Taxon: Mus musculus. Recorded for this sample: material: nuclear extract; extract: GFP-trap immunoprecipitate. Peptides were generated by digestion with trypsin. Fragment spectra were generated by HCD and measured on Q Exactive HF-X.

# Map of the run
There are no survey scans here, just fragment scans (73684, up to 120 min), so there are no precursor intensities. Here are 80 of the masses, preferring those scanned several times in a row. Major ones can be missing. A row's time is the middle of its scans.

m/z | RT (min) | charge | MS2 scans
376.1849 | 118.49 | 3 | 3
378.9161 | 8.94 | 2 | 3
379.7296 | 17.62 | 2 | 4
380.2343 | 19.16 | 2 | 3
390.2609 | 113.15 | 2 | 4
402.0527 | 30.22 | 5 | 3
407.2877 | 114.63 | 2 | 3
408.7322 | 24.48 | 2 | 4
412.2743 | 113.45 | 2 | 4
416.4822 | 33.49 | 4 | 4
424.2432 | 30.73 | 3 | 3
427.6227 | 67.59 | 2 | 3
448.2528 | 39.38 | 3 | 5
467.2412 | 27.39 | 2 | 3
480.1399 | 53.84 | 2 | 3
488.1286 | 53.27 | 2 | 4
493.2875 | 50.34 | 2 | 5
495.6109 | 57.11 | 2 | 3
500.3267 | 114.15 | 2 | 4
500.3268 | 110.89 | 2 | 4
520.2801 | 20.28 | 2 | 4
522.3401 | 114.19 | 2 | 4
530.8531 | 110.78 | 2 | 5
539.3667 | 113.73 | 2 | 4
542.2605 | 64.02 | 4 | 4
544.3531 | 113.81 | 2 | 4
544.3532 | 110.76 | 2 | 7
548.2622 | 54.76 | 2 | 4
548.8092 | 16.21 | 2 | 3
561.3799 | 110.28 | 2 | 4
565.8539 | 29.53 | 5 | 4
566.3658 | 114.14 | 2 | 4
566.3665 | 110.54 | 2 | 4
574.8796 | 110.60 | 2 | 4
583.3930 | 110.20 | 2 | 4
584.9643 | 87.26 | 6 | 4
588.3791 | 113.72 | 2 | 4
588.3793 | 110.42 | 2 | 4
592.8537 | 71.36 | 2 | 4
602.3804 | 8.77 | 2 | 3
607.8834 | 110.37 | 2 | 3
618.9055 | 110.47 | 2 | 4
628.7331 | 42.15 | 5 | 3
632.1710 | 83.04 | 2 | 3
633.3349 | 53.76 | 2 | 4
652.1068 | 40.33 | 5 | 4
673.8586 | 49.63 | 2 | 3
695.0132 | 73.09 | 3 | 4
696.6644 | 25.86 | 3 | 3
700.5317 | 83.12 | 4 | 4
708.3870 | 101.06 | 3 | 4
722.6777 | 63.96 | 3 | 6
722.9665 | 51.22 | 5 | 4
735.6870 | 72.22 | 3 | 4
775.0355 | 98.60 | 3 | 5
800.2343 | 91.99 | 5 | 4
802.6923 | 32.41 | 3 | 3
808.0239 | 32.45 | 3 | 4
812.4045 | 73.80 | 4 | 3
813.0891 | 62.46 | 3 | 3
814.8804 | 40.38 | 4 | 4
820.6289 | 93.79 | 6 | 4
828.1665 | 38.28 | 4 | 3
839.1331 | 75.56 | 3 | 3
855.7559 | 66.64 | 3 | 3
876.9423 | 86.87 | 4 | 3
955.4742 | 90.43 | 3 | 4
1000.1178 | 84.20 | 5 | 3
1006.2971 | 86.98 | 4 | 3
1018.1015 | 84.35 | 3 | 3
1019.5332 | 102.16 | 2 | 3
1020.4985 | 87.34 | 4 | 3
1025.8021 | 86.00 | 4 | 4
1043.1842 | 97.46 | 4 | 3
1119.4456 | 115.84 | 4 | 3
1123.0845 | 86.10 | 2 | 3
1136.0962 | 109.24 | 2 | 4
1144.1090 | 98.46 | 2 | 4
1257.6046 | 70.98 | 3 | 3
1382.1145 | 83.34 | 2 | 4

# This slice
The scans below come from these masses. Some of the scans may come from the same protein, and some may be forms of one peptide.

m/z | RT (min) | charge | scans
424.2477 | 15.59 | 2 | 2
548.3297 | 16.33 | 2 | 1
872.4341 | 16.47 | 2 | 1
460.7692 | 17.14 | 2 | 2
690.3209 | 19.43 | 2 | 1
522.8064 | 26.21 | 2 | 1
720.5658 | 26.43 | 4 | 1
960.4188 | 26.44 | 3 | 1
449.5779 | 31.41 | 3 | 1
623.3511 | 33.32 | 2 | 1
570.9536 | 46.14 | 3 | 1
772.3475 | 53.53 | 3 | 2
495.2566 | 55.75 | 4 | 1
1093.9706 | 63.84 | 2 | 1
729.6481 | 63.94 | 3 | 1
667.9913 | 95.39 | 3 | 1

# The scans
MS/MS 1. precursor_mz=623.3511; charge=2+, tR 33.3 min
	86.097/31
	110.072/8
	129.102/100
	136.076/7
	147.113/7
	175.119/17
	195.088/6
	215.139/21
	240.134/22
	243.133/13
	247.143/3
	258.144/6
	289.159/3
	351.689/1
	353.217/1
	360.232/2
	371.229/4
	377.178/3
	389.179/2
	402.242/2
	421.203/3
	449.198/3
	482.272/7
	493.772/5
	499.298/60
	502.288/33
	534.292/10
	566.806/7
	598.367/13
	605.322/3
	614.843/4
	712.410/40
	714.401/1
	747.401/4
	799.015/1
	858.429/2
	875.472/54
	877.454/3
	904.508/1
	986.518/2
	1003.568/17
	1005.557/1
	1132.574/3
Peak labels: y1 +R = 175.119, y2 +N = 289.159, y3 +L = 402.242, y4 +P = 499.298, y5 +V = 598.367, y6 +N = 712.410, y7 +Y = 875.472, y8 +K = 1003.568, y8 2+ = 502.288, y9 2+ +E = 566.806, b2 +IE = 243.133, b3 +K = 371.229, b4 +Y = 534.292, b6 +NV = 747.401, y4-NH3 = 482.272, y8-NH3 2+ = 493.772, b3-H2O = 353.217, a2 = 215.139, p-NH3 2+ = 614.843, EK-H2O internal = 240.134, EK internal = 258.144, YNV internal = 377.178, immonium L/I = 86.097, immonium Y = 136.076
Best hit: IEKYNVPLNR
P(correct): 0.99
From: LIM domain and actin-binding protein 1 (Lima1, Q9ERG0)

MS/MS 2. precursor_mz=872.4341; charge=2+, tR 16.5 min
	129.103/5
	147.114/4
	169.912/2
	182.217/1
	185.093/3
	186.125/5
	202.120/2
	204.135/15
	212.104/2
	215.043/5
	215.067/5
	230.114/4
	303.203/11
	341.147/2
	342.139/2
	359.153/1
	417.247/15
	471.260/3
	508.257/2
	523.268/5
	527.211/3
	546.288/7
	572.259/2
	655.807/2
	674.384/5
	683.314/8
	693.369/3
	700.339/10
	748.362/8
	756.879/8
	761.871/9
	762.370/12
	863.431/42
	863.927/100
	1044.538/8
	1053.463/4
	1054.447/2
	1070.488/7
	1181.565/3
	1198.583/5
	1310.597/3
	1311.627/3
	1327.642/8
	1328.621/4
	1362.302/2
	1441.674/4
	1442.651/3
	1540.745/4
Peak labels: y1 +K = 147.114, y2 +G = 204.135, y3 +V = 303.203, y4 +N = 417.247, y5 +E = 546.288, y6 +K = 674.384, y10 = 1044.538, y13 2+ +NAR = 693.369, b2 +QT = 230.114, b3 +E = 359.153, b6 +NAR = 700.339, b10 = 1070.488, b11 +K = 1198.583, b12 +E = 1327.642, b13 +N = 1441.674, b14 +V = 1540.745, y1-H2O = 129.103, y2-H2O = 186.125, b2-H2O = 212.104, b3-H2O = 341.147, b5-NH3 = 527.211, b6-NH3 = 683.314, b10-NH3 = 1053.463, b11-NH3 = 1181.565, b12-NH3 = 1310.597, b12-NH3 2+ = 655.807, b14-H2O 2+ = 761.871, b14-NH3 2+ = 762.370, a2 = 202.120, p-H2O 2+ = 863.431, p-NH3 2+ = 863.927, PS internal = 185.093, KENV internal = 471.260
Best hit: QTENARPSGEKENVGK
P(correct): 0.99
From: LIM domain and actin-binding protein 1 (Lima1, Q9ERG0)

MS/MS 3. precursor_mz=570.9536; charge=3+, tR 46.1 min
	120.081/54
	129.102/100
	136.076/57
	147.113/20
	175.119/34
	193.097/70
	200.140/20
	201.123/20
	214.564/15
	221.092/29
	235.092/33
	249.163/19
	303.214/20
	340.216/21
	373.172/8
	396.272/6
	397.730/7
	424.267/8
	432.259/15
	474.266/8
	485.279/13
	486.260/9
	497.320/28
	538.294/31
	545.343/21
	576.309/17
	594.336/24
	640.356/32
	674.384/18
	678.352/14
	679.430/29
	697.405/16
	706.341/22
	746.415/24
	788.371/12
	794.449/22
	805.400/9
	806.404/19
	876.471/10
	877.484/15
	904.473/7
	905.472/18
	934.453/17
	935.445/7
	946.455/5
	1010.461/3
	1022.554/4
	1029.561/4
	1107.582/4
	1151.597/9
Peak labels: none
Best hit: unassigned

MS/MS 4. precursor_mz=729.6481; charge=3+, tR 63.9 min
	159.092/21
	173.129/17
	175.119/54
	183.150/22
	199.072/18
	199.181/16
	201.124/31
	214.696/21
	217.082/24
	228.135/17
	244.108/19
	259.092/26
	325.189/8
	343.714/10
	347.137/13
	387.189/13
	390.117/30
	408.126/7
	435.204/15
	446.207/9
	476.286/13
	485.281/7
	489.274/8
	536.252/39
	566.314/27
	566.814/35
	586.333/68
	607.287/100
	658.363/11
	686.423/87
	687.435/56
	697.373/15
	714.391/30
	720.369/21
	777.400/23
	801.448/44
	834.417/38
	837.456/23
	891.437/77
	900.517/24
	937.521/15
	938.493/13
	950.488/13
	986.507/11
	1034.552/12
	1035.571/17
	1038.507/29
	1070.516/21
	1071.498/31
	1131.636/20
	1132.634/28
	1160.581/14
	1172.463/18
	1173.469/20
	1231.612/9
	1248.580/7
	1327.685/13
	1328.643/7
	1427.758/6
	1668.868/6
Peak labels: y1 +R = 175.119, y3 +ME = 435.204, y4 +T = 536.252, y5 +A = 607.287, y6 +I = 720.369, y7 +G = 777.400, y8 +G = 834.417, y9 +G = 891.437, y10 +F = 1038.507, b2 +GW = 244.108, GGI internal = 228.135, immonium W = 159.092
Best hit: GWSESEQSEEFGGGIATMER
P(correct): 0.99
From: LIM domain and actin-binding protein 1 (Lima1, Q9ERG0)

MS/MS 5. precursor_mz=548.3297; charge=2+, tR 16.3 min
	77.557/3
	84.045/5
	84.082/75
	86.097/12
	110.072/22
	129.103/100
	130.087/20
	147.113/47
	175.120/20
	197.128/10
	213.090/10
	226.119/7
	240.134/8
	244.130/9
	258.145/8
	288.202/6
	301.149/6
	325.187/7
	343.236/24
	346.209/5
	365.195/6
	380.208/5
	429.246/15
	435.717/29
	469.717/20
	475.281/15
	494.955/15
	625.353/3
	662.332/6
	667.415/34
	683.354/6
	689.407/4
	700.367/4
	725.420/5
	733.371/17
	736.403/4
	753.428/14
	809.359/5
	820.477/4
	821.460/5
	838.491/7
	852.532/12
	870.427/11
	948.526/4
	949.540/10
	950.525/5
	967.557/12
Peak labels: y1 +K = 147.113, y3 +PV = 343.236, y6 +PVQ = 667.415, y8 +GK = 852.532, y9 +D = 967.557, b2 +KD = 244.130, b3 +G = 301.149, b4 +K = 429.246, b7 +PVQ = 753.428, b9 +PV = 949.540, b9 2+ = 475.281, y1-H2O = 129.103, y1-NH3 = 130.087, y9-NH3 = 950.525, b2-H2O = 226.119, b7-NH3 = 736.403, PVQ internal = 325.187, immonium Q-NH3 = 84.045, immonium K-NH3 = 84.082
Best hit: KDGKPVQPVK
P(correct): 0.99
From: Zinc finger matrin-type protein 2 (Zmat2, Q9CPW7)
Probable co-eluting peptide: LNHAQQQMK (2+), giving b3 = 365.195, y5 = 662.332, y6 = 733.371, y7 = 870.427

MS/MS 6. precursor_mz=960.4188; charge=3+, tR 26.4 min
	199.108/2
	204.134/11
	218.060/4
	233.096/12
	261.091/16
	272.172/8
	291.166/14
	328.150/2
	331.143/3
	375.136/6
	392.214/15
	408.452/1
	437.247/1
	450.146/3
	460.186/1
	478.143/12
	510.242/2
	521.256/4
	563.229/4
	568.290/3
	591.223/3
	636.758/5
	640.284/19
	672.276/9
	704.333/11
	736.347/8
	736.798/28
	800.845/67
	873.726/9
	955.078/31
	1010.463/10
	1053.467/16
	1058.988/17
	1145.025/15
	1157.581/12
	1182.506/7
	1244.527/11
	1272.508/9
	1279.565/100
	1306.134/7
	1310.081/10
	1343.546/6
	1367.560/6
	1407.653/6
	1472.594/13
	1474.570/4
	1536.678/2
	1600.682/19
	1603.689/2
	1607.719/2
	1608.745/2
Peak labels: y2 +GK = 204.134, y3 +S = 291.166, y4 +T = 392.214, y5 +E = 521.256, y7 +NT = 736.347, y10 +TSE = 1053.467, y11 +E = 1182.506, y12 +P = 1279.565, y12 2+ = 640.284, y13 +K = 1407.653, y13 2+ = 704.333, y19 2+ = 1058.988, y24 2+ = 1310.081, y24 3+ = 873.726, b2 +ME = 261.091, b3 +N = 375.136, b4 +C = 478.143, b5 +L = 591.223, b11 = 1272.508, b11 2+ = 636.758, b12 +A = 1343.546, b12 2+ = 672.276, b13 +E = 1472.594, b13 2+ = 736.798, b14 +K = 1600.682, b14 2+ = 800.845, b22 2+ = 1244.527, b10-H2O 2+ = 563.229, a2 = 233.096, a4 = 450.146, NC internal = 218.060, PET internal = 328.150, NCL internal = 331.143, ENCL internal = 460.186, SRHE internal = 510.242
Best hit: MENCLGDSRHEAEKPETSENTETSGK
P(correct): 0.99
From: LIM domain and actin-binding protein 1 (Lima1, Q9ERG0)

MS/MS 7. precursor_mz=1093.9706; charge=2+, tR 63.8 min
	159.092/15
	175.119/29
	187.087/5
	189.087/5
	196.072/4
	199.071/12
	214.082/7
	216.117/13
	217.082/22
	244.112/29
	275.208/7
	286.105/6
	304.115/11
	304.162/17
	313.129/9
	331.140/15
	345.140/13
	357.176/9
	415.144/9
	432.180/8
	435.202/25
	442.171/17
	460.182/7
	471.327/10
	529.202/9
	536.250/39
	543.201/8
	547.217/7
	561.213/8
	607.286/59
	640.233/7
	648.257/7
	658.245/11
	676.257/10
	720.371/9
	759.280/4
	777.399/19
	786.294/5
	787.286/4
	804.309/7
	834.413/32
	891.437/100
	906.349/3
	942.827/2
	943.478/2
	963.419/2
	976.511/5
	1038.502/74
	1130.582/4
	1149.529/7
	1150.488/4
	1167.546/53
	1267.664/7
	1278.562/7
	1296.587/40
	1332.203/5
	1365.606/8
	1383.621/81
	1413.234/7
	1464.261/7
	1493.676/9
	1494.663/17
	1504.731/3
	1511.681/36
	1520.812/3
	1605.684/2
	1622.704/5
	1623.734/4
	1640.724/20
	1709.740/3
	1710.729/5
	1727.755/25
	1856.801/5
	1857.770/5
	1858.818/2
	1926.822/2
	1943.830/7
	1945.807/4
The same neutral mass as scan 4, at another charge and at about the same time. Shared peaks include scan 4's y3, y4, y5, y6, y7, y8, y9 and y10.
Peak labels: y1 +R = 175.119, y2 +E = 304.162, y3 +M = 435.202, y4 +T = 536.250, y5 +A = 607.286, y6 +I = 720.371, y7 +G = 777.399, y8 +G = 834.413, y9 +G = 891.437, y10 +F = 1038.502, y11 +E = 1167.546, y12 +E = 1296.587, y13 +S = 1383.621, y14 +Q = 1511.681, y15 +E = 1640.724, y16 +S = 1727.755, y17 +E = 1856.801, y18 +S = 1943.830, b3 +GWS = 331.140, b4 +E = 460.182, b5 +S = 547.217, b6 +E = 676.257, b7 +Q = 804.309, y11-H2O = 1149.529, y13-H2O = 1365.606, y14-H2O = 1493.676, y14-NH3 = 1494.663, y15-H2O = 1622.704, y16-H2O = 1709.740, y16-NH3 = 1710.729, y18-H2O 2+ = 963.419, b3-H2O = 313.129, b4-H2O = 442.171, b5-H2O = 529.202, b6-H2O = 658.245, b7-NH3 = 787.286, SE-CO internal = 189.087, SE-H2O internal = 199.071, SE internal = 217.082, SES-H2O internal = 286.105, SES internal = 304.115, SEQ internal = 345.140, immonium W = 159.092
Best hit: GWSESEQSEEFGGGIATMER
P(correct): 0.99
From: LIM domain and actin-binding protein 1 (Lima1, Q9ERG0)

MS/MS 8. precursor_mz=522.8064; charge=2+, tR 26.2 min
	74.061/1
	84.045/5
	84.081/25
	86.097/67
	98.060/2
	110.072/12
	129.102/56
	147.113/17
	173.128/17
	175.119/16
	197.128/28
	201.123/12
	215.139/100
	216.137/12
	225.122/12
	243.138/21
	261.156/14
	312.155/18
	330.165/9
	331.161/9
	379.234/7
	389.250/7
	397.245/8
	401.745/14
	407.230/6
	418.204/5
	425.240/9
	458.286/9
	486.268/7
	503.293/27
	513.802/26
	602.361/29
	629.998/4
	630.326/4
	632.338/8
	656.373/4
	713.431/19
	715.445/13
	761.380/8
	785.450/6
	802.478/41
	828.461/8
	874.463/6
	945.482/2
Peak labels: y1 +K = 147.113, y2 +N = 261.156, y3 +K = 389.250, y4 +N = 503.293, y5 +V = 602.361, y6 +L = 715.445, y7 +S = 802.478, y7 2+ = 401.745, y8 2+ +L = 458.286, b2 +EL = 243.138, b3 +S = 330.165, y1-H2O = 129.102, y4-NH3 = 486.268, y7-NH3 = 785.450, b2-H2O = 225.122, b3-H2O = 312.155, b4-H2O = 425.240, a2 = 215.139, p-H2O 2+ = 513.802, LS-CO internal = 173.128, LS internal = 201.123, immonium E-H2O = 84.045, immonium K-NH3 = 84.081, immonium L/I = 86.097
Best hit: ELSLVNKNK
P(correct): 0.99
From: LIM domain and actin-binding protein 1 (Lima1, Q9ERG0)

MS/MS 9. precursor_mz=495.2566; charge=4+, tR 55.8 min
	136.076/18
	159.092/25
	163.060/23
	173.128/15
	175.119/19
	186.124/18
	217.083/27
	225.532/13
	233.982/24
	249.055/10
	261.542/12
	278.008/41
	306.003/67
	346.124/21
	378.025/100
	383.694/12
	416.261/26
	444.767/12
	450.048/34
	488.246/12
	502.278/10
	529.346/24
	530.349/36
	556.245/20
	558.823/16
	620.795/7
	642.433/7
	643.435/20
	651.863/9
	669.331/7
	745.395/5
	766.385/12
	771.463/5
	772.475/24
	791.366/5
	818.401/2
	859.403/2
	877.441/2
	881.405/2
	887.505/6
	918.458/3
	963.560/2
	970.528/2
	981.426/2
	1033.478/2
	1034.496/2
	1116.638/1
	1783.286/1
Peak labels: y7 2+ = 444.767, y8 2+ +D = 502.278, y9 +L = 1116.638, y9 2+ = 558.823, y10 2+ +W = 651.863, a2 = 186.124, immonium W = 159.092
Best hit: NVEFDAWLDSRKELQK
P(correct): 0.90
From: UDP-N-acetylglucosamine transferase subunit ALG13 (Alg13, Q9D8C3)

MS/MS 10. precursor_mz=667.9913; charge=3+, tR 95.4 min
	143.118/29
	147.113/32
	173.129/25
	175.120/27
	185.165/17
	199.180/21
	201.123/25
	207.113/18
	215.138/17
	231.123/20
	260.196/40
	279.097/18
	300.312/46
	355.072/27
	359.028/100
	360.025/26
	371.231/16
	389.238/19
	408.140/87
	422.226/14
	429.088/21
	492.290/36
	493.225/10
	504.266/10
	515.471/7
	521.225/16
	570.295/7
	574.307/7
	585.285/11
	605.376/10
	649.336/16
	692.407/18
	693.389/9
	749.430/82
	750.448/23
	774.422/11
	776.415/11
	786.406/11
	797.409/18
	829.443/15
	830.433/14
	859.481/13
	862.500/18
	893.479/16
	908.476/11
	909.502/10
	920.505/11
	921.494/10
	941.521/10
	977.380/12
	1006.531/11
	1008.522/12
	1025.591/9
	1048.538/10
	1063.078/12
Peak labels: y1 +R = 175.120, y4 +GLF = 492.290, y5 +L = 605.376, y6 +S = 692.407, y7 +G = 749.430, y8 +L = 862.500, y9 +Y = 1025.591, b2 +SL = 201.123, b9 = 977.380, a2 = 173.129, LGSL internal = 371.231, DEY internal = 408.140, DEYL internal = 521.225
Best hit: SLNEASMDEYLGSLGLFR
P(correct): 0.90
From: UDP-N-acetylglucosamine transferase subunit ALG13 (Alg13, Q9D8C3)

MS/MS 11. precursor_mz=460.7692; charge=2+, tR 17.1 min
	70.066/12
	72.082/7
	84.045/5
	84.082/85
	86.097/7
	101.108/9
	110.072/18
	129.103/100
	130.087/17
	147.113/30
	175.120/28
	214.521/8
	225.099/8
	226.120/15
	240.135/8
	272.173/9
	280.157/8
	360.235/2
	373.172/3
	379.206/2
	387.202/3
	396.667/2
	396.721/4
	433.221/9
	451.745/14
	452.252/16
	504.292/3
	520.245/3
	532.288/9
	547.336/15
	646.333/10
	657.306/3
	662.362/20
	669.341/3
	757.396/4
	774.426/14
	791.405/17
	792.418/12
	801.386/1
Peak labels: y1 +K = 147.113, b3 +RFE = 433.221, b4 +V = 532.288, b5 +N = 646.333, b6 +K = 774.426, y1-H2O = 129.103, y1-NH3 = 130.087, b6-NH3 = 757.396, b6-NH3 2+ = 379.206, a4 = 504.292, p-NH3 2+ = 452.252, immonium V = 72.082, immonium E-H2O = 84.045, immonium K-NH3 = 84.082, immonium K = 101.108
Best hit: RFEVNKK
P(correct): 0.90
From: Zinc finger matrin-type protein 2 (Zmat2, Q9CPW7)

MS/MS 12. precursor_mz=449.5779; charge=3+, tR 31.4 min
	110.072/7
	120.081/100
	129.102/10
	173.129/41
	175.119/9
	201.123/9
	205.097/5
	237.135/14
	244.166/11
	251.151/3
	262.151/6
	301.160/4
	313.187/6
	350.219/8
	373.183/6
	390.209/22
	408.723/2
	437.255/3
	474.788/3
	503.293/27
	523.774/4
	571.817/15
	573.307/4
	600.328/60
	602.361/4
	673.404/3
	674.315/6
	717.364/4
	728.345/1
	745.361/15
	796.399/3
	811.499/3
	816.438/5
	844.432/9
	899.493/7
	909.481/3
Peak labels: y1 +R = 175.119, y2 +S = 262.151, y3 +Q = 390.209, y4 +I = 503.293, y5 +V = 602.361, y6 +A = 673.404, y8 +PE = 899.493, y10 2+ +SR = 571.817, y11 2+ +G = 600.328, b2 +FG = 205.097, b7 = 745.361, b7 2+ = 373.183, b8 +V = 844.432, a7 = 717.364, a8 = 816.438, GSR internal = 301.160, immonium F = 120.081
Best hit: FGSRPEAVIQSR
P(correct): 0.99
From: LIM domain and actin-binding protein 1 (Lima1, Q9ERG0)

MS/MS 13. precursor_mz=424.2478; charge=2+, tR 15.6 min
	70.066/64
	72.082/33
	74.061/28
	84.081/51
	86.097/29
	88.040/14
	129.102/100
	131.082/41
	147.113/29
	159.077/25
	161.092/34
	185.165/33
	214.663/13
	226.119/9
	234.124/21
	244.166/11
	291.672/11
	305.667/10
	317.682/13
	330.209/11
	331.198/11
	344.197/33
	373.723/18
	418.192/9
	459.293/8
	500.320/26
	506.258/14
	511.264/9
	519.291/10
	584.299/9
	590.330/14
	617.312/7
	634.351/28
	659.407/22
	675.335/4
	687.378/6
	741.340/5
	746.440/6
Peak labels: y1 +K = 147.113, y2 +P = 244.166, y3 +S = 331.198, y4 +K = 459.293, y6 +SI = 659.407, y6 2+ = 330.209, y7 +S = 746.440, y7 2+ = 373.723, y1-H2O = 129.102, a1 = 74.061, a2 = 161.092, immonium P = 70.066, immonium K-NH3 = 84.081, immonium L/I = 86.097
Best hit: TSSIKSPK
P(correct): 0.99
From: LIM domain and actin-binding protein 1 (Lima1, Q9ERG0)

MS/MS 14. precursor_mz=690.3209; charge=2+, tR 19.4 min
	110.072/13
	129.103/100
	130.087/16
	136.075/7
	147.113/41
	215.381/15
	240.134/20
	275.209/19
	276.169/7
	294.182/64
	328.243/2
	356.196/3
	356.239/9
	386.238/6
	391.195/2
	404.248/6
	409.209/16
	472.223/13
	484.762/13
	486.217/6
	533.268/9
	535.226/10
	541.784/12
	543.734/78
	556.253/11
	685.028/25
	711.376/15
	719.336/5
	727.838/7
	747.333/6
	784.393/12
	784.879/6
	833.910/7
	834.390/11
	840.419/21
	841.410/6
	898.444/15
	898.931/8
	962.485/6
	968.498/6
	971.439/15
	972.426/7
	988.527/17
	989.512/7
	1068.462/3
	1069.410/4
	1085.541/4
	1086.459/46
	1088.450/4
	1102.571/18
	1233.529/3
Peak labels: y1 +K = 147.113, y2 +F = 294.182, y3 +D = 409.209, b8 = 971.439, b8 2+ = 486.217, b9 +D = 1086.459, b9 2+ = 543.734, b10 +F = 1233.529, y1-H2O = 129.103, y1-NH3 = 130.087, y2-H2O = 276.169, y3-H2O = 391.195, b9-H2O = 1068.462, b9-NH3 2+ = 535.226, immonium H = 110.072, immonium Y = 136.075
Best hit: YPRSENSHDFK
P(correct): 0.99
From: LIM domain and actin-binding protein 1 (Lima1, Q9ERG0)

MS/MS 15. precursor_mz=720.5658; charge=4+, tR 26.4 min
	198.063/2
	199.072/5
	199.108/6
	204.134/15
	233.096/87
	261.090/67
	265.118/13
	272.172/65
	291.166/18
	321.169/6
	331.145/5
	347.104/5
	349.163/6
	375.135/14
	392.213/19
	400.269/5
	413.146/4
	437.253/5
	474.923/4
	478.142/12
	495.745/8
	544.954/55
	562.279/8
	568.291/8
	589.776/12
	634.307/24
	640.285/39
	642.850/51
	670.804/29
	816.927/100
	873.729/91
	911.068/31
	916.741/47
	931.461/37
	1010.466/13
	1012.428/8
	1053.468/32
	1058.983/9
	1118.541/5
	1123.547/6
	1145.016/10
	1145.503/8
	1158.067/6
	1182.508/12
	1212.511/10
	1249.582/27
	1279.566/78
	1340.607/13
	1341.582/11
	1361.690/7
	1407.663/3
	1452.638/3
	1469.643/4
The same neutral mass as scan 6, in a different charge state and at about the same time. The peaks in common include scan 6's y4, y10, y11, y12, y12 2+, y13, y19 2+ and y24 3+.
Peak labels: y2 +GK = 204.134, y3 +S = 291.166, y4 +T = 392.213, y10 = 1053.468, y11 +E = 1182.508, y12 +P = 1279.566, y12 2+ = 640.285, y13 +K = 1407.663, y19 2+ = 1058.983, y21 2+ +GD = 1145.016, y24 3+ +NCL = 873.729, y25 3+ +E = 916.741, b2 +ME = 261.090, b3 +N = 375.135, b4 +C = 478.142, a2 = 233.096, NCL internal = 331.145, ENC internal = 347.104
Best hit: MENCLGDSRHEAEKPETSENTETSGK
P(correct): 0.99
From: LIM domain and actin-binding protein 1 (Lima1, Q9ERG0)

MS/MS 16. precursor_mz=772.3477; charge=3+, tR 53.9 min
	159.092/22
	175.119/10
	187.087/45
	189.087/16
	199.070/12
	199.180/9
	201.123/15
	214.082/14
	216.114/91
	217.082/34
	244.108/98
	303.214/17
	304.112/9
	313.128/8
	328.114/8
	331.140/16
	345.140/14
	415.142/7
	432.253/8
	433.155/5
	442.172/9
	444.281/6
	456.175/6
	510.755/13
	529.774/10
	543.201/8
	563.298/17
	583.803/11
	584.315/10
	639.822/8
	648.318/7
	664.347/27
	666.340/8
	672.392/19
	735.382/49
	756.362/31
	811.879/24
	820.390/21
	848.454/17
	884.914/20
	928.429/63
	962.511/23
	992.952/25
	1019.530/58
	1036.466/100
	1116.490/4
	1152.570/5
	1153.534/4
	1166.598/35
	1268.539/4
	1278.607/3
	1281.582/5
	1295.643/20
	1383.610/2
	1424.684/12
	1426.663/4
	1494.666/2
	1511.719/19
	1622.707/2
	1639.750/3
Relative to scan 7, this peptide measures about 128.09 Da heavier. Shared peaks include scan 7's b3. Moved by the same mass: that scan's y1 to 303.214 (y2 here), y2 to 432.253 (y3 here), y3 to 563.298 (y4 here), y4 to 664.347 (y5 here), y5 to 735.382 (y6 here).
Peak labels: y2 +RK = 303.214, y3 +E = 432.253, y4 +M = 563.298, y5 +T = 664.347, y6 +A = 735.382, y9 +GGI = 962.511, y10 +G = 1019.530, y11 +F = 1166.598, y11 2+ = 583.803, y12 +E = 1295.643, y12 2+ = 648.318, y13 +E = 1424.684, y14 +S = 1511.719, y14 2+ = 756.362, y15 2+ +Q = 820.390, y16 2+ +E = 884.914, y17 2+ +S = 928.429, y18 2+ +E = 992.952, y19 2+ +S = 1036.466, b2 +GW = 244.108, b3 +S = 331.140, y12-NH3 = 1278.607, y15-NH3 2+ = 811.879, b3-H2O = 313.128, b4-H2O = 442.172, a2 = 216.114, SE-CO internal = 189.087, SE-H2O internal = 199.070, SE internal = 217.082, SES internal = 304.112, SEQ internal = 345.140, SESE internal = 433.155, immonium W = 159.092
Best hit: GWSESEQSEEFGGGIATMERK
P(correct): 0.99
From: LIM domain and actin-binding protein 1 (Lima1, Q9ERG0)

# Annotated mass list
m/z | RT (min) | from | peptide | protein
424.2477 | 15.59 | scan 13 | TSSIKSPK | Lima1
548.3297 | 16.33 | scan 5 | KDGKPVQPVK | Zmat2
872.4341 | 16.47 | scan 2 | QTENARPSGEKENVGK | Lima1
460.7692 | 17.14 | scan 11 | RFEVNKK | Zmat2
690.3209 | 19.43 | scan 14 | YPRSENSHDFK | Lima1
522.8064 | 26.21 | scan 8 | ELSLVNKNK | Lima1
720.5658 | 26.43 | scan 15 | MENCLGDSRHEAEKPETSENTETSGK | Lima1
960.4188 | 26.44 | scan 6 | MENCLGDSRHEAEKPETSENTETSGK | Lima1
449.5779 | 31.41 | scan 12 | FGSRPEAVIQSR | Lima1
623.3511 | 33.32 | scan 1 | IEKYNVPLNR | Lima1
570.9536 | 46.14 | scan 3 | no label | -
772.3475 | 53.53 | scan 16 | GWSESEQSEEFGGGIATMERK | Lima1
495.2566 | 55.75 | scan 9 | NVEFDAWLDSRKELQK | Alg13
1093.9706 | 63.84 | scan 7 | GWSESEQSEEFGGGIATMER | Lima1
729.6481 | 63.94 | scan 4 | GWSESEQSEEFGGGIATMER | Lima1
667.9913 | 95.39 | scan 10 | SLNEASMDEYLGSLGLFR | Alg13

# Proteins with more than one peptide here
- Scans 1, 2, 4, 6, 7, 8, 12, 13, 14, 15 and 16: 9 peptides of LIM domain and actin-binding protein 1 (Lima1, Q9ERG0). These scans cover residues 22-30, 130-152, 161-196, 597-604 and 613-649 of its 753 residues.
- Scans 5 and 11: 2 peptides of Zinc finger matrin-type protein 2 (Zmat2, Q9CPW7). These scans cover residues 36-45 and 125-131 of its 199 residues.
- Scans 9 and 10: 2 peptides of UDP-N-acetylglucosamine transferase subunit ALG13 (Alg13, Q9D8C3). These scans cover residues 210-227 and 461-476 of its 1166 residues.